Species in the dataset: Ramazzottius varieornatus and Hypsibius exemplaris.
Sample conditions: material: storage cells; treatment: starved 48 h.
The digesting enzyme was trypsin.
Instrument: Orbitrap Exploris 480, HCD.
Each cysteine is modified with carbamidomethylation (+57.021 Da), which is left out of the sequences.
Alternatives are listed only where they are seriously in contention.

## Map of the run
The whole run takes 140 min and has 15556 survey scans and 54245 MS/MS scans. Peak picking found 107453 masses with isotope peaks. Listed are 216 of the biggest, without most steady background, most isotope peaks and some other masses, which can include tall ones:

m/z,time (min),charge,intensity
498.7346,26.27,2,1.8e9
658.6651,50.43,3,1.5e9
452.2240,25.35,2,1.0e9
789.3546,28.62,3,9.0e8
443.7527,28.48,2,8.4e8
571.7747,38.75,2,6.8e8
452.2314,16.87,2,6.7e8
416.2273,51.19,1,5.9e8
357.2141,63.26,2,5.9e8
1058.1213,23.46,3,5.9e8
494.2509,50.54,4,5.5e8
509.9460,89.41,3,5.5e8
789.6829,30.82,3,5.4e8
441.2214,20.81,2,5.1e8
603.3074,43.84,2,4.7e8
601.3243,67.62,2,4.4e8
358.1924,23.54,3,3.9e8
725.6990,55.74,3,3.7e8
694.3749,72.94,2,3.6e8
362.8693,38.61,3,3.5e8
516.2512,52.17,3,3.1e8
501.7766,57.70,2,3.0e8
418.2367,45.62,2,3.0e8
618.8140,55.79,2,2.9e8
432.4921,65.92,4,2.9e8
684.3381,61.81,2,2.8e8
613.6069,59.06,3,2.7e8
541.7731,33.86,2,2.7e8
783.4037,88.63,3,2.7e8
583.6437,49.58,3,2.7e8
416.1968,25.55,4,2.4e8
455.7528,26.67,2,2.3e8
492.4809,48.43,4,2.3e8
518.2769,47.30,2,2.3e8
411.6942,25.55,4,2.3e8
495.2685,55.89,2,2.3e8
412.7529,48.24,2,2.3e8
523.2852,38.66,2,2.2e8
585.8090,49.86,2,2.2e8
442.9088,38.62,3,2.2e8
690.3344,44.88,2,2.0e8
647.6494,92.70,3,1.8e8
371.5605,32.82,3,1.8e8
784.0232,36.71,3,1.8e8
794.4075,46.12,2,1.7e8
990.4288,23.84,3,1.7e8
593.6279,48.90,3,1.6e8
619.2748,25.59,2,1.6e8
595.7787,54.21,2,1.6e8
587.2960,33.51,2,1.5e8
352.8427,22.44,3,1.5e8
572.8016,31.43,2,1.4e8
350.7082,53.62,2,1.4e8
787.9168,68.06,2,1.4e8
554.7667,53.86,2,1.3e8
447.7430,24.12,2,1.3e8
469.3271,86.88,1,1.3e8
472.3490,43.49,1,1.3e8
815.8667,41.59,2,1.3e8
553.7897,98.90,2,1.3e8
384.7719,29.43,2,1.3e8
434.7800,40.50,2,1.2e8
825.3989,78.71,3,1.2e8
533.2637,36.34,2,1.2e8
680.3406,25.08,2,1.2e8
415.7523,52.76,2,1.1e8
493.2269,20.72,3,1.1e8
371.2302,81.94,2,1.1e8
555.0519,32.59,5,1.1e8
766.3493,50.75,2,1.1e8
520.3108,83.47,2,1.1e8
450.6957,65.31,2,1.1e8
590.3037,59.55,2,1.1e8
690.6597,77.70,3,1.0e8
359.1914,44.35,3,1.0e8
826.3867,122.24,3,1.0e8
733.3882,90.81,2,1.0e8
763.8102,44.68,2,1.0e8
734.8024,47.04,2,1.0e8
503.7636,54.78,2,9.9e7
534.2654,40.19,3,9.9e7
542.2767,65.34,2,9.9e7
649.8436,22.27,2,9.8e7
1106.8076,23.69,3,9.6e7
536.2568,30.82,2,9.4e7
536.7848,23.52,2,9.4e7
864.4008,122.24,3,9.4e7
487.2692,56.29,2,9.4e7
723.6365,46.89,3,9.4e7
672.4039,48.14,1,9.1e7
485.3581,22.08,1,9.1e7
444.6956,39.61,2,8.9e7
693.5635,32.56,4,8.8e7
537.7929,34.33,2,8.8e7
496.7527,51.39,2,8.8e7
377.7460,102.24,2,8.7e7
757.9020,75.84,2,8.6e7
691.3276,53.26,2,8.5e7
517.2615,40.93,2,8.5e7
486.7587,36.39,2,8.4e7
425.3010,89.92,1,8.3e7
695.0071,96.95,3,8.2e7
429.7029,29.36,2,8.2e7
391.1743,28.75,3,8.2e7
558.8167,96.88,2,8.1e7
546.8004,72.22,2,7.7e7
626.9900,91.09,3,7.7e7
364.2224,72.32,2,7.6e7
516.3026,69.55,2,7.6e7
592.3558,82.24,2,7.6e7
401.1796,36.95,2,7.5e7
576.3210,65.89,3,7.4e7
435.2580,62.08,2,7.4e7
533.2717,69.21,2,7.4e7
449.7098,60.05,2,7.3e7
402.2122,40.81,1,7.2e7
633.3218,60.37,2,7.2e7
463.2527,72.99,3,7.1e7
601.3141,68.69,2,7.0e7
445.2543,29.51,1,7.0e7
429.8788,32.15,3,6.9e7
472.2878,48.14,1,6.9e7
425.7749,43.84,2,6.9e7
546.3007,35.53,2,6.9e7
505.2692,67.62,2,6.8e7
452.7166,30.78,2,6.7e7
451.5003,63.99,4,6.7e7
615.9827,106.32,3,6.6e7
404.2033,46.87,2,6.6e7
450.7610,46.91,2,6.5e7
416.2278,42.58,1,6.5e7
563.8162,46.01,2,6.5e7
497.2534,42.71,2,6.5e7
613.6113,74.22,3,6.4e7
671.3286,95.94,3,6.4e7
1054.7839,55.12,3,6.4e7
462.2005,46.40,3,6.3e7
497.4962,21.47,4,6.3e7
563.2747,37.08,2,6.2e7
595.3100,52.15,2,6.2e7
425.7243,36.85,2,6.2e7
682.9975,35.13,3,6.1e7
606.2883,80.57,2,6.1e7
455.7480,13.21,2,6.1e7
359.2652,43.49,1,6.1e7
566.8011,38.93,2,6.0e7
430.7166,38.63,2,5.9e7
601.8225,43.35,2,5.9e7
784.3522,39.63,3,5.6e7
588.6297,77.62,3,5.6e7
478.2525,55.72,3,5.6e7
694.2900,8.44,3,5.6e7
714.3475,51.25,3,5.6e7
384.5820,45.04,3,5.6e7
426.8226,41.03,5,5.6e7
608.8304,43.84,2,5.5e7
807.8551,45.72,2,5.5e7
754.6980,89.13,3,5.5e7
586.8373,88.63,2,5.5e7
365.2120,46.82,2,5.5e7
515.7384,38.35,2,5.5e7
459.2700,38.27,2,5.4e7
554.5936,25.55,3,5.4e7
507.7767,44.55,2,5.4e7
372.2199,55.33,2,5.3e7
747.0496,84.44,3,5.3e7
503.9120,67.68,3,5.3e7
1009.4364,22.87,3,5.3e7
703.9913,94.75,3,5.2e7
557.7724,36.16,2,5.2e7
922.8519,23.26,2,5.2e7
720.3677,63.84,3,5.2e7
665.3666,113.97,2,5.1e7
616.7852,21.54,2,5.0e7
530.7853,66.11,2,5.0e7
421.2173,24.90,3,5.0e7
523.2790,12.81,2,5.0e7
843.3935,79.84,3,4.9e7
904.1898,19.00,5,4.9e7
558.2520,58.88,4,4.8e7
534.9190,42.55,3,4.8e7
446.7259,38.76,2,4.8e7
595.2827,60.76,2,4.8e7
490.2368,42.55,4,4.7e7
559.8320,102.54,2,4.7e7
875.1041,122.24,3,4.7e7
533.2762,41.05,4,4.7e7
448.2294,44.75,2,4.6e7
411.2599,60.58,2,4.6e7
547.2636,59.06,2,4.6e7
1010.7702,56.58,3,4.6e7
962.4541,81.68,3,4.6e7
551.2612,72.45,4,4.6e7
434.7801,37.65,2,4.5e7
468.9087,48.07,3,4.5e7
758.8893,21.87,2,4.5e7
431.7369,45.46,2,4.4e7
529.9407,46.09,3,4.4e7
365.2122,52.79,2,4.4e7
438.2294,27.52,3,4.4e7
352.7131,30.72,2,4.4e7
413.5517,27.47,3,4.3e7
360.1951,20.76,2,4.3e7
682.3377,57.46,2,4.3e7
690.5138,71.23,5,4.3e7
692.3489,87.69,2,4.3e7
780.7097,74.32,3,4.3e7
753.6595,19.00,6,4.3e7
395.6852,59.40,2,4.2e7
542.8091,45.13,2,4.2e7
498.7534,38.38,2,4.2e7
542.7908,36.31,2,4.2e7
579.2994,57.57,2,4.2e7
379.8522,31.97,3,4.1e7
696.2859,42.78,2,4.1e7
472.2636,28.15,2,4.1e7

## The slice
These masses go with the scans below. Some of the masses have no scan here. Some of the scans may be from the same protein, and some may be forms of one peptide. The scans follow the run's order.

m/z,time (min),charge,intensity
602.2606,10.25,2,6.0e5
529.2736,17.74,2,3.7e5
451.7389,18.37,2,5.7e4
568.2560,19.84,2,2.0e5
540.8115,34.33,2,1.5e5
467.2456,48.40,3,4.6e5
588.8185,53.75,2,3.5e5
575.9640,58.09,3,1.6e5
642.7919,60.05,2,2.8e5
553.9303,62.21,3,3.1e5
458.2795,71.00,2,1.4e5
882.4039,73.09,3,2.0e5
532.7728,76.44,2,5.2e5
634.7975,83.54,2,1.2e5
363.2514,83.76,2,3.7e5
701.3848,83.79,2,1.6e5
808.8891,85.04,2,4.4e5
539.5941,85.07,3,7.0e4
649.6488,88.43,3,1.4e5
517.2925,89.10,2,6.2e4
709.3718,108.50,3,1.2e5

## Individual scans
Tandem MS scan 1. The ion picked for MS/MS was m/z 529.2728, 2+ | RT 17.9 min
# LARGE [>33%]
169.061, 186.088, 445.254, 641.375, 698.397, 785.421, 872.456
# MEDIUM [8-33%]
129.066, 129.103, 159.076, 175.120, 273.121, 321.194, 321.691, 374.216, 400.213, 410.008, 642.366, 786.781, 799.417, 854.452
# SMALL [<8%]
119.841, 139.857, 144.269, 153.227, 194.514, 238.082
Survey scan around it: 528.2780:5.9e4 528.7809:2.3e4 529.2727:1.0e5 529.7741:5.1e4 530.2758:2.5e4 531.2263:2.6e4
Identified fragments:
m/z 175.120: y1
m/z 374.216: y3
m/z 445.254: y4
m/z 641.375: y6
m/z 321.194: y6++
m/z 698.397: y7
m/z 785.421: y8
m/z 872.456: y9
m/z 186.088: b2
m/z 273.121: b3
m/z 854.452: y9-H2O
m/z 169.061: b2-NH3
Suggested sequence: GQSSGPVAQAR [very high, 99%]

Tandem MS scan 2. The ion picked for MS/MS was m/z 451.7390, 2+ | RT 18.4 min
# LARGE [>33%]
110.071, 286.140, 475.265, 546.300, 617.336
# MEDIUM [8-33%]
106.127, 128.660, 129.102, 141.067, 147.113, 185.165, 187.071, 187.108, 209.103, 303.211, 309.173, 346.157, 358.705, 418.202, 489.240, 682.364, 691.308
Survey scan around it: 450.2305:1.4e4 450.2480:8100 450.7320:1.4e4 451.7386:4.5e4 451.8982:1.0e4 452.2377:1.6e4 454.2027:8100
Identified fragments:
m/z 147.113: y1
m/z 303.211: y2
m/z 475.265: y4
m/z 546.300: y5
m/z 617.336: y6
m/z 309.173: y6++
m/z 358.705: y7++
m/z 187.071: b2
m/z 286.140: b3
m/z 129.102: y1-H2O
Suggested sequence: ADVAAGDRK [very high, 99%]

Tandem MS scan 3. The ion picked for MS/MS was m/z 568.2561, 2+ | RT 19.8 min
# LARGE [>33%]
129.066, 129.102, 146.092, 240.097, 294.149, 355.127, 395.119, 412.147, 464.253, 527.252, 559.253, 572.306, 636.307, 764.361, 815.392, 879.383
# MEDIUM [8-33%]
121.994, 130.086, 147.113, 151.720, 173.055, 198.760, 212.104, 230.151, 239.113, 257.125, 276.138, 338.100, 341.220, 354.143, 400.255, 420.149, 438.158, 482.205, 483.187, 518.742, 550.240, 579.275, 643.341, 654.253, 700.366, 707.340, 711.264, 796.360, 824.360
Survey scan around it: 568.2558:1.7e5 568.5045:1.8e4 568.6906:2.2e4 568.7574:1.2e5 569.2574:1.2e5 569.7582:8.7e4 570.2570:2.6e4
Identified fragments:
m/z 147.113: y1
m/z 294.149: y2
m/z 464.253: y4
m/z 579.275: y5
m/z 636.307: y6
m/z 707.340: y7
m/z 764.361: y8
m/z 879.383: y9
m/z 257.125: b2
m/z 129.102: y1-H2O
m/z 130.086: y1-NH3
m/z 230.151: y2-CH4SO
m/z 276.138: y2-H2O
m/z 400.255: y4-CH4SO
m/z 572.306: y6-CH4SO
m/z 643.341: y7-CH4SO
m/z 700.366: y8-CH4SO
m/z 815.392: y9-CH4SO
m/z 239.113: b2-H2O
m/z 240.097: b2-NH3
m/z 354.143: b3-H2O
m/z 355.127: b3-NH3
m/z 412.147: b4-NH3
m/z 482.205: b5-H2O
m/z 483.187: b5-NH3
m/z 654.253: b7-H2O
m/z 711.264: b8-H2O
m/z 824.360: b9-H2O
m/z 559.253: precursor-H2O++
m/z 129.066: int GA
m/z 173.055: int DG
Suggested sequence: QQDGAGDGIM(+15.99)K [very high, 99%]

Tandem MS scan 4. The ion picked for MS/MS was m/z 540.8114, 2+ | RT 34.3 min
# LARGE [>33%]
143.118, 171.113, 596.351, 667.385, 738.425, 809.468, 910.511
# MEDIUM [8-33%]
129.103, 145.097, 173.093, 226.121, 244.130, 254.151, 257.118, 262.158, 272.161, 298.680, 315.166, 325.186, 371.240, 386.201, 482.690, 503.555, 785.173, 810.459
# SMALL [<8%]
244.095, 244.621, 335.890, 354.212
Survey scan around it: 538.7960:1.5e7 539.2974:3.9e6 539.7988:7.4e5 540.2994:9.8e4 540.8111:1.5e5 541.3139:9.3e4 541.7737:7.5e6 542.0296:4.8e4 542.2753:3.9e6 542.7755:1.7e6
Identified fragments:
m/z 371.240: y3
m/z 596.351: y5
m/z 298.680: y5++
m/z 667.385: y6
m/z 738.425: y7
m/z 809.468: y8
m/z 910.511: y9
m/z 171.113: b2
m/z 272.161: b3
m/z 354.212: y3-NH3
m/z 254.151: b3-H2O
m/z 325.186: b4-H2O
m/z 143.118: a2
m/z 145.097: int TA-CO
m/z 173.093: int TA
m/z 226.121: int PQ
m/z 244.130: int TAA
m/z 315.166: int TAAA
Suggested sequence: AVTAAAPQPVR [very high, 99%]

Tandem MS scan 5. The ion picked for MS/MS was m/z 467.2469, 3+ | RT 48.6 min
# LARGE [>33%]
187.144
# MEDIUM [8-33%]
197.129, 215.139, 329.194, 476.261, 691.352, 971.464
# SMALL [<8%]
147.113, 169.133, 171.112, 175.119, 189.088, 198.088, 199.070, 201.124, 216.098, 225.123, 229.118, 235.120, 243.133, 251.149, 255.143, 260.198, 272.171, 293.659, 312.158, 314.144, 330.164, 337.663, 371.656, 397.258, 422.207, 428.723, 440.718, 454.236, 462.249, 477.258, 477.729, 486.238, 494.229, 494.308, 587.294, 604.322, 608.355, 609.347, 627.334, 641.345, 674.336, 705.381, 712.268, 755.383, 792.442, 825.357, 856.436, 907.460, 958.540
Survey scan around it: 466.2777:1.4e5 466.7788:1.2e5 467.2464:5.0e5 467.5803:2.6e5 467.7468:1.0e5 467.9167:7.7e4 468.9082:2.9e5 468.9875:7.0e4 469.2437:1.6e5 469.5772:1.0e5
Identified fragments:
m/z 147.113: y1
m/z 260.198: y2
m/z 397.258: y3
m/z 494.308: y4
m/z 608.355: y5
m/z 755.383: y6
m/z 856.436: y7
m/z 428.723: y7++
m/z 971.464: y8
m/z 486.238: y8++
m/z 215.139: b2
m/z 792.442: y7-CH4SO
m/z 907.460: y8-CH4SO
m/z 454.236: y8-CH4SO++
m/z 477.729: y8-NH3++
m/z 197.129: b2-H2O
m/z 627.334: b6-H2O
m/z 187.144: a2
m/z 201.124: int LD-CO
m/z 229.118: int LD
m/z 235.120: int PH
m/z 251.149: int HI
m/z 312.158: int TLD-H2O
m/z 330.164: int TLD
m/z 462.249: int NPHI
Suggested sequence: TLTLDTM(+15.99)NPHIK [very high, 99%]

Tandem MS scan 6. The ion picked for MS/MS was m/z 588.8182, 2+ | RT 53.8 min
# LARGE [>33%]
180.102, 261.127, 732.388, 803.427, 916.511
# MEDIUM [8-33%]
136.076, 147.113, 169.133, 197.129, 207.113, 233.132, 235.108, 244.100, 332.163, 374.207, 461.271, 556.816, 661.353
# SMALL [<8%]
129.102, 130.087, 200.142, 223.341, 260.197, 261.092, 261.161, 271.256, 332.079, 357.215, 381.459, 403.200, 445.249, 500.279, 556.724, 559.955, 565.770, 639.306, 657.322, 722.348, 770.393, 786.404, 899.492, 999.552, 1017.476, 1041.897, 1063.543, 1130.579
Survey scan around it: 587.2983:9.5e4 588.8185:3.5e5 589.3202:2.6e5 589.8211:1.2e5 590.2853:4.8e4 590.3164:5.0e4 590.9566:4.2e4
Identified fragments:
m/z 147.113: y1
m/z 260.197: y2
m/z 461.271: y4
m/z 661.353: y6
m/z 732.388: y7
m/z 803.427: y8
m/z 916.511: y9
m/z 1063.543: y10
m/z 261.127: b2
m/z 374.207: b3
m/z 445.249: b4
m/z 129.102: y1-H2O
m/z 130.087: y1-NH3
m/z 357.215: y3-NH3
m/z 786.404: y8-NH3
m/z 899.492: y9-NH3
m/z 999.552: y10-CH4SO
m/z 197.129: b2-CH4SO
m/z 233.132: a2
m/z 556.816: precursor-CH4SO++
m/z 332.163: int M(+15.99)IA
m/z 403.200: int M(+15.99)IAA
Suggested sequence: IM(+15.99)IAAAESNLK [very high, 99%]

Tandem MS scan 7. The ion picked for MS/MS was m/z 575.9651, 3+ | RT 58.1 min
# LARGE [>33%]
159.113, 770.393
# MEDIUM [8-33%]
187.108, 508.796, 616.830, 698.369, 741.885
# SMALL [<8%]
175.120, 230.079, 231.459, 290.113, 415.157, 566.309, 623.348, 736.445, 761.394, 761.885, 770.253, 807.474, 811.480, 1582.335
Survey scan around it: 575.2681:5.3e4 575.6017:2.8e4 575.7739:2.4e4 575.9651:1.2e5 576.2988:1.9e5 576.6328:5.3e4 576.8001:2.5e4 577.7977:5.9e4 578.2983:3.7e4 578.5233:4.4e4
Identified fragments:
m/z 175.120: y1
m/z 508.796: y9++
m/z 566.309: y10++
m/z 616.830: y11++
m/z 698.369: y12++
m/z 741.885: y13++
m/z 770.393: y14++
m/z 187.108: b2
m/z 811.480: y7-NH3
m/z 761.394: y14-H2O++
m/z 761.885: y14-NH3++
m/z 159.113: a2
Suggested sequence: SVGSYTDSTGLEVVRR [high, 90%]

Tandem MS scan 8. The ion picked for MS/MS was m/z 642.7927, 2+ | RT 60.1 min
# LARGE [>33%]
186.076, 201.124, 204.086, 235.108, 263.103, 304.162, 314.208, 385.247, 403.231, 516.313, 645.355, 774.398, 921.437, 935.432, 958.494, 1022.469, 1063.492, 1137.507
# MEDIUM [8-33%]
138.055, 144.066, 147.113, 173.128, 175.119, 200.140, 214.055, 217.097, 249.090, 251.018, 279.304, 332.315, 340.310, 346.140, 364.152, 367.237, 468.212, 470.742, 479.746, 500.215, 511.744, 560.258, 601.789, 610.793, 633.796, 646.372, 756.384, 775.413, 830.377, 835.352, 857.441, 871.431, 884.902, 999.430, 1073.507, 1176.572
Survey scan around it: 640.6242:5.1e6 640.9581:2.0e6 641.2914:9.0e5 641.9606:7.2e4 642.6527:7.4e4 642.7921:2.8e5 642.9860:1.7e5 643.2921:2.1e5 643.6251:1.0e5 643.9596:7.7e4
Identified fragments:
m/z 175.119: y1
m/z 304.162: y2
m/z 403.231: y3
m/z 516.313: y4
m/z 645.355: y5
m/z 774.398: y6
m/z 921.437: y7
m/z 1022.469: y8
m/z 511.744: y8++
m/z 1137.507: y9
m/z 263.103: b2
m/z 364.152: b3
m/z 756.384: y6-H2O
m/z 857.441: y7-CH4SO
m/z 479.746: y8-CH4SO++
m/z 1073.507: y9-CH4SO
m/z 560.258: y9-H2O++
m/z 346.140: b3-H2O
m/z 235.108: a2
m/z 610.793: precursor-CH4SO++
m/z 633.796: precursor-H2O++
m/z 249.090: int TM(+15.99)
Suggested sequence: FDTM(+15.99)EELVER [very high, 99%]

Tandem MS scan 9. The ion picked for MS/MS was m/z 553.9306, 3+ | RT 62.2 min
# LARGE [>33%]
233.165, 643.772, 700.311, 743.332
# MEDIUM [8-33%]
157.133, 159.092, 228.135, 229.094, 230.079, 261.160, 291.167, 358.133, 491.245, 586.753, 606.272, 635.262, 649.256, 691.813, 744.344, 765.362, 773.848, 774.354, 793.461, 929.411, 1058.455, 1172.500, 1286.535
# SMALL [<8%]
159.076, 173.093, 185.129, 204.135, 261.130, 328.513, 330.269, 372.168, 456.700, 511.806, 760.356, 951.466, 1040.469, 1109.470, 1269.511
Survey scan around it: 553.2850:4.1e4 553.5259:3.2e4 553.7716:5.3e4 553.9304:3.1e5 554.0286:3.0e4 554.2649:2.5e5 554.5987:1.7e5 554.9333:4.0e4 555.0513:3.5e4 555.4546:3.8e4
Identified fragments:
m/z 204.135: y2
m/z 291.167: y3
m/z 491.245: y5
m/z 606.272: y6
m/z 743.332: y7
m/z 372.168: y7++
m/z 929.411: y8
m/z 1058.455: y9
m/z 1172.500: y10
m/z 586.753: y10++
m/z 1286.535: y11
m/z 643.772: y11++
m/z 700.311: y12++
m/z 773.848: y13++
m/z 261.160: b2
m/z 456.700: y8-NH3++
m/z 1269.511: y11-NH3
m/z 635.262: y11-NH3++
m/z 233.165: a2
m/z 228.135: int IN
m/z 229.094: int NN
m/z 358.133: int NNE
m/z 159.092: immonium W
m/z 774.354: y13++ M+1
Suggested sequence: IFINNEWHDAESGK [very high, 99%]

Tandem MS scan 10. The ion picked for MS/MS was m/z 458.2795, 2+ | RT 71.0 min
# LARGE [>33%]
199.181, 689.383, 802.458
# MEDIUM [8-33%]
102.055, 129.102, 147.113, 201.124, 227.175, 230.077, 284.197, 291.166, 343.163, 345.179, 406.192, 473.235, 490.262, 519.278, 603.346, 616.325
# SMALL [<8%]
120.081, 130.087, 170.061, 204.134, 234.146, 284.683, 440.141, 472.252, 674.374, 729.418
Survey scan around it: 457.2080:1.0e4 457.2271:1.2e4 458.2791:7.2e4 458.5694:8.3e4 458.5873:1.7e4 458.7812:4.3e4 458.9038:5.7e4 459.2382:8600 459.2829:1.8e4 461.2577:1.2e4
Identified fragments:
m/z 147.113: y1
m/z 204.134: y2
m/z 291.166: y3
m/z 406.192: y4
m/z 519.278: y5
m/z 689.383: y7
m/z 802.458: y8
m/z 227.175: b2
m/z 284.197: b3
m/z 129.102: y1-H2O
m/z 130.087: y1-NH3
m/z 199.181: a2
Suggested sequence: ILGLIDSGK [very high, 99%]

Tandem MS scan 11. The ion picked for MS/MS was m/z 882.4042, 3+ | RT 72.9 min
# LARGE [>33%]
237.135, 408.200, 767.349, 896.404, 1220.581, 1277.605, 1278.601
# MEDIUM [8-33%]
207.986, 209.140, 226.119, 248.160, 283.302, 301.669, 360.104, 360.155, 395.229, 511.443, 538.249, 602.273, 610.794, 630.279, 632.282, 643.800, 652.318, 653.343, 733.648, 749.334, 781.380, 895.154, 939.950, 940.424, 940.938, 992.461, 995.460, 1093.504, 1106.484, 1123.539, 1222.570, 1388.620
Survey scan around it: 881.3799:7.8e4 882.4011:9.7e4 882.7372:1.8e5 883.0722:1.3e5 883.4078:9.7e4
Identified fragments:
m/z 248.160: y2
m/z 395.229: y3
m/z 781.380: y6
m/z 896.404: y7
m/z 995.460: y8
m/z 1123.539: y9
m/z 1220.581: y10
m/z 610.794: y10++
m/z 1277.605: y11
m/z 237.135: b2
m/z 408.200: b4
m/z 652.318: b6
m/z 767.349: b7
m/z 992.461: b9
m/z 1093.504: b10
m/z 749.334: b7-H2O
m/z 538.249: b10-H2O++
m/z 209.140: a2
m/z 226.119: int PQ
m/z 360.155: int PFD
m/z 1278.601: y11 M+1
Suggested sequence: HVGNPFDPQTM(+15.99)QGPQVDEEQFTK [very high, 99%]

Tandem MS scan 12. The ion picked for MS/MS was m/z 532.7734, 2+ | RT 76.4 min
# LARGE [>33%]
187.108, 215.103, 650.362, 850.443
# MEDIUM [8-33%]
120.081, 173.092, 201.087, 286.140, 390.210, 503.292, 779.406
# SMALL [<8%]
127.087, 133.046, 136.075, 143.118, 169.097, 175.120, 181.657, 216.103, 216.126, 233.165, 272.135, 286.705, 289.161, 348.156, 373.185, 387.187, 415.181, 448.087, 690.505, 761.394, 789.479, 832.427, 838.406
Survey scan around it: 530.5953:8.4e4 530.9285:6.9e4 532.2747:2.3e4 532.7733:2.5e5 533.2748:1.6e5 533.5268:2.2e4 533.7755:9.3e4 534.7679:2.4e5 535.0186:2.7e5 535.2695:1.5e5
Identified fragments:
m/z 175.120: y1
m/z 289.161: y2
m/z 390.210: y3
m/z 503.292: y4
m/z 650.362: y5
m/z 779.406: y6
m/z 850.443: y7
m/z 215.103: b2
m/z 286.140: b3
m/z 415.181: b4
m/z 272.135: y2-NH3
m/z 373.185: y3-NH3
m/z 761.394: y6-H2O
m/z 832.427: y7-H2O
m/z 187.108: a2
m/z 387.187: a4
m/z 173.092: int AE-CO
m/z 201.087: int AE
m/z 348.156: int AEF
m/z 120.081: immonium F
Suggested sequence: DVAEFITNR [very high, 99%]

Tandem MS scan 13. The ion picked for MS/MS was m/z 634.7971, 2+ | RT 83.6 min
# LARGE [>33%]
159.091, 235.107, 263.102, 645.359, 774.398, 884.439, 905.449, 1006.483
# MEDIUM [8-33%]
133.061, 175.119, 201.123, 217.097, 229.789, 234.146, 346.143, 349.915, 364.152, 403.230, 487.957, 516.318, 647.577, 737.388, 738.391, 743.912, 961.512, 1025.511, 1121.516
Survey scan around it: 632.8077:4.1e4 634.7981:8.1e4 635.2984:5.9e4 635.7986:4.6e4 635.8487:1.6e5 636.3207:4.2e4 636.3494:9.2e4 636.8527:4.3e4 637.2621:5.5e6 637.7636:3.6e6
Compared with scan 8, the neutral mass is about 15.99 Da lighter. Shared peaks include that scan's b2, b3, y1, y3, y4, y5 and y6. Shifted by that mass: that scan's y7 to 905.449, y8 to 1006.483, y9 to 1121.516.
Identified fragments:
m/z 175.119: y1
m/z 403.230: y3
m/z 516.318: y4
m/z 645.359: y5
m/z 774.398: y6
m/z 905.449: y7
m/z 1006.483: y8
m/z 1121.516: y9
m/z 263.102: b2
m/z 364.152: b3
m/z 346.143: b3-H2O
m/z 235.107: a2
Suggested sequence: FDTMEELVER [very high, 99%]

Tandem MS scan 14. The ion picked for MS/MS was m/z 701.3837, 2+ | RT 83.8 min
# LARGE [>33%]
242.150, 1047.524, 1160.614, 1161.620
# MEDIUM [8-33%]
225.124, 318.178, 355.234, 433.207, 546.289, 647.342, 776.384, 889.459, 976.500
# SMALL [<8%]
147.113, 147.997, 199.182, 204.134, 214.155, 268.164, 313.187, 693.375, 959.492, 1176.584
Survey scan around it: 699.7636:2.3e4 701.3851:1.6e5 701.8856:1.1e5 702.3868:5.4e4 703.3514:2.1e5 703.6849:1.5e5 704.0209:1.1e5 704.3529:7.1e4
Identified fragments:
m/z 147.113: y1
m/z 204.134: y2
m/z 318.178: y3
m/z 433.207: y4
m/z 546.289: y5
m/z 647.342: y6
m/z 776.384: y7
m/z 889.459: y8
m/z 976.500: y9
m/z 1047.524: y10
m/z 1160.614: y11
m/z 242.150: b2
m/z 355.234: b3
m/z 225.124: b2-NH3
m/z 214.155: a2
m/z 313.187: int QLA
m/z 1161.620: y11 M+1
Suggested sequence: LQLASLETLDNGK [very high, 99%]

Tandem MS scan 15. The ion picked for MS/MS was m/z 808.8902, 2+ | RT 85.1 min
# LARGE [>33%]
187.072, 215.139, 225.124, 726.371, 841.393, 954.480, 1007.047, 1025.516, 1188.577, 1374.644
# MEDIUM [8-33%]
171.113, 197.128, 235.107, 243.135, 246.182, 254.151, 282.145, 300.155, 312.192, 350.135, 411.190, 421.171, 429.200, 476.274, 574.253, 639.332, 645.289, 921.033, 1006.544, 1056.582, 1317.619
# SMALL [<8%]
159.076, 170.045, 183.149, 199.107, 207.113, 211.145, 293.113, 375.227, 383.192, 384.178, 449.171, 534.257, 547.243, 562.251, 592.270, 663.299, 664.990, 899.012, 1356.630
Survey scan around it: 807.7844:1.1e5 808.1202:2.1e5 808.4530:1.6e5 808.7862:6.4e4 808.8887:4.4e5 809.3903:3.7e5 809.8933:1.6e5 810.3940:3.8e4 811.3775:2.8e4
Identified fragments:
m/z 246.182: y2
m/z 375.227: y3
m/z 476.274: y4
m/z 639.332: y5
m/z 726.371: y6
m/z 841.393: y7
m/z 954.480: y8
m/z 1025.516: y9
m/z 1188.577: y10
m/z 1317.619: y11
m/z 1374.644: y12
m/z 243.135: b2
m/z 300.155: b3
m/z 429.200: b4
m/z 592.270: b5
m/z 663.299: b6
m/z 1356.630: y12-H2O
m/z 225.124: b2-H2O
m/z 282.145: b3-H2O
m/z 411.190: b4-H2O
m/z 574.253: b5-H2O
m/z 645.289: b6-H2O
m/z 215.139: a2
m/z 159.076: int GE-CO
m/z 171.113: int LG
m/z 187.072: int GE
m/z 207.113: int YA-CO
m/z 235.107: int YA
m/z 293.113: int EY
m/z 350.135: int GEY
m/z 421.171: int GEYA
Suggested sequence: ELGEYALDSYTEVK [very high, 99%]

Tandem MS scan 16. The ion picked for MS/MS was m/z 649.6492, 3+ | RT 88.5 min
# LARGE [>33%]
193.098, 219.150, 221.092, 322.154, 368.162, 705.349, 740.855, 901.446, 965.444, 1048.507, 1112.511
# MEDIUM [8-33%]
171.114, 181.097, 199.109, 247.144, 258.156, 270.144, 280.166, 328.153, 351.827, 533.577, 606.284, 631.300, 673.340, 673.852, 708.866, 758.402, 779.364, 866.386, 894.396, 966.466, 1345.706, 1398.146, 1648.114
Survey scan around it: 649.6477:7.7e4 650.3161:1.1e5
Identified fragments:
m/z 322.154: y2
m/z 779.364: y6
m/z 894.396: y7
m/z 965.444: y8
m/z 1112.511: y9
m/z 606.284: y10++
m/z 705.349: y12++
m/z 740.855: y13++
m/z 221.092: b2
m/z 368.162: b3
m/z 258.156: y2-CH4SO
m/z 1048.507: y9-CH4SO
m/z 673.340: y12-CH4SO++
m/z 193.098: a2
m/z 171.114: int VA
m/z 181.097: int PT-H2O
m/z 199.109: int PT
m/z 219.150: int FV-CO
m/z 247.144: int FV
m/z 270.144: int APT
Suggested sequence: GYFVAPTVFADVKDDM(+15.99)R [very high, 99%]

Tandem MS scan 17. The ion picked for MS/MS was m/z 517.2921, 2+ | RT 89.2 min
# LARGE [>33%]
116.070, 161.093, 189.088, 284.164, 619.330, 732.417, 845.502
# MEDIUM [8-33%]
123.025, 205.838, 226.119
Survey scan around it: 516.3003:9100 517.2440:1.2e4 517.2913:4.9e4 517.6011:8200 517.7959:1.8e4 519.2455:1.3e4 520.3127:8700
Identified fragments:
m/z 619.330: y5
m/z 732.417: y6
m/z 845.502: y7
m/z 189.088: b2
m/z 284.164: b3-H2O
m/z 161.093: a2
Suggested sequence: TSLLEELTK [high, 85%]

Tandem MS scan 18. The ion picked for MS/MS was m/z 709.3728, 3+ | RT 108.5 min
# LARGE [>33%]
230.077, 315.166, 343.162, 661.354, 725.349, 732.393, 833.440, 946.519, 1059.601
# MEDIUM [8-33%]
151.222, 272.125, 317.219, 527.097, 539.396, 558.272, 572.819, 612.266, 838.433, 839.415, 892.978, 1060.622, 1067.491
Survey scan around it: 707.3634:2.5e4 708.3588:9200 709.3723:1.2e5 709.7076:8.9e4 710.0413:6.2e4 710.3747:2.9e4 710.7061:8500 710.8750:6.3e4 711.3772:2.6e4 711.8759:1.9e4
Identified fragments:
m/z 317.219: y3
m/z 661.354: y7
m/z 732.393: y8
m/z 833.440: y9
m/z 946.519: y10
m/z 1059.601: y11
m/z 230.077: b3
m/z 343.162: b4
m/z 1067.491: b11
m/z 315.166: a4
m/z 272.125: int PSS
m/z 612.266: int PSSPEN
Suggested sequence: DGGIPSSPENIILTAGASEGIK [high, 90%]

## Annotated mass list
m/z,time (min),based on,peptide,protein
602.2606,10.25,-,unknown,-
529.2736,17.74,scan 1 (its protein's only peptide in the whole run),GQSSGPVAQAR,ZP domain-containing protein (A0A1D1UZA1) (rests on one peptide)
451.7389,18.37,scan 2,ADVAAGDRK,Aldehyde dehydrogenase domain-containing protein (A0A1D1W8T6)
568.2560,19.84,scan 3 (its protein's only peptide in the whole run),QQDGAGDGIM(+15.99)K,RRM domain-containing protein (A0A1D1V0W3) (rests on one peptide)
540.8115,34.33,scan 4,AVTAAAPQPVR,Aldehyde dehydrogenase domain-containing protein (A0A1D1W8T6)
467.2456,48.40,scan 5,TLTLDTM(+15.99)NPHIK,alanine transaminase (A0A1D1V9P3)
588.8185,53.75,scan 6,IM(+15.99)IAAAESNLK,Aldehyde dehydrogenase domain-containing protein (A0A1D1W8T6)
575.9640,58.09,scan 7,SVGSYTDSTGLEVVRR,alanine transaminase (A0A1D1V9P3)
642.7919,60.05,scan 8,FDTM(+15.99)EELVER,Aldehyde dehydrogenase domain-containing protein (A0A1D1W8T6)
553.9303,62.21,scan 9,IFINNEWHDAESGK,Aldehyde dehydrogenase domain-containing protein (A0A1D1W8T6)
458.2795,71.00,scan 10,ILGLIDSGK,Aldehyde dehydrogenase domain-containing protein (A0A1D1W8T6)
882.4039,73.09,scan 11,HVGNPFDPQTM(+15.99)QGPQVDEEQFTK,Aldehyde dehydrogenase domain-containing protein (A0A1D1W8T6)
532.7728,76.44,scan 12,DVAEFITNR,alanine transaminase (A0A1D1V9P3)
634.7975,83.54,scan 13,FDTMEELVER,Aldehyde dehydrogenase domain-containing protein (A0A1D1W8T6)
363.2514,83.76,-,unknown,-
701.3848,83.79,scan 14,LQLASLETLDNGK,Aldehyde dehydrogenase domain-containing protein (A0A1D1W8T6)
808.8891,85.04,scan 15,ELGEYALDSYTEVK,Aldehyde dehydrogenase domain-containing protein (A0A1D1W8T6)
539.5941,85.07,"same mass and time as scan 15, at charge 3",ELGEYALDSYTEVK,Aldehyde dehydrogenase domain-containing protein (A0A1D1W8T6)
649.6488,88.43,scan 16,GYFVAPTVFADVKDDM(+15.99)R,Aldehyde dehydrogenase domain-containing protein (A0A1D1W8T6)
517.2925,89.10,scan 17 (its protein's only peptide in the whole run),TSLLEELTK,CutA1 divalent ion tolerance protein (A0A1D1ULH6) (rests on one peptide)
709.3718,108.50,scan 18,DGGIPSSPENIILTAGASEGIK,alanine transaminase (A0A1D1V9P3)

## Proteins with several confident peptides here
- Scans 2, 4, 6, 8, 9, 10, 11, 13, 14, 15 and 16: 10 peptides of Aldehyde dehydrogenase domain-containing protein (RvY_18382-1, A0A1D1W8T6). These scans cover residues 26-36, 45-58, 72-80, 123-135, 276-286, 353-384, 401-417, 433-442 and 499-512 of its 523 residues.
- Scans 5, 7, 12 and 18: 4 peptides of alanine transaminase (RvY_07161, A0A1D1V9P3). These scans cover residues 70-81 and 171-217 of its 547 residues.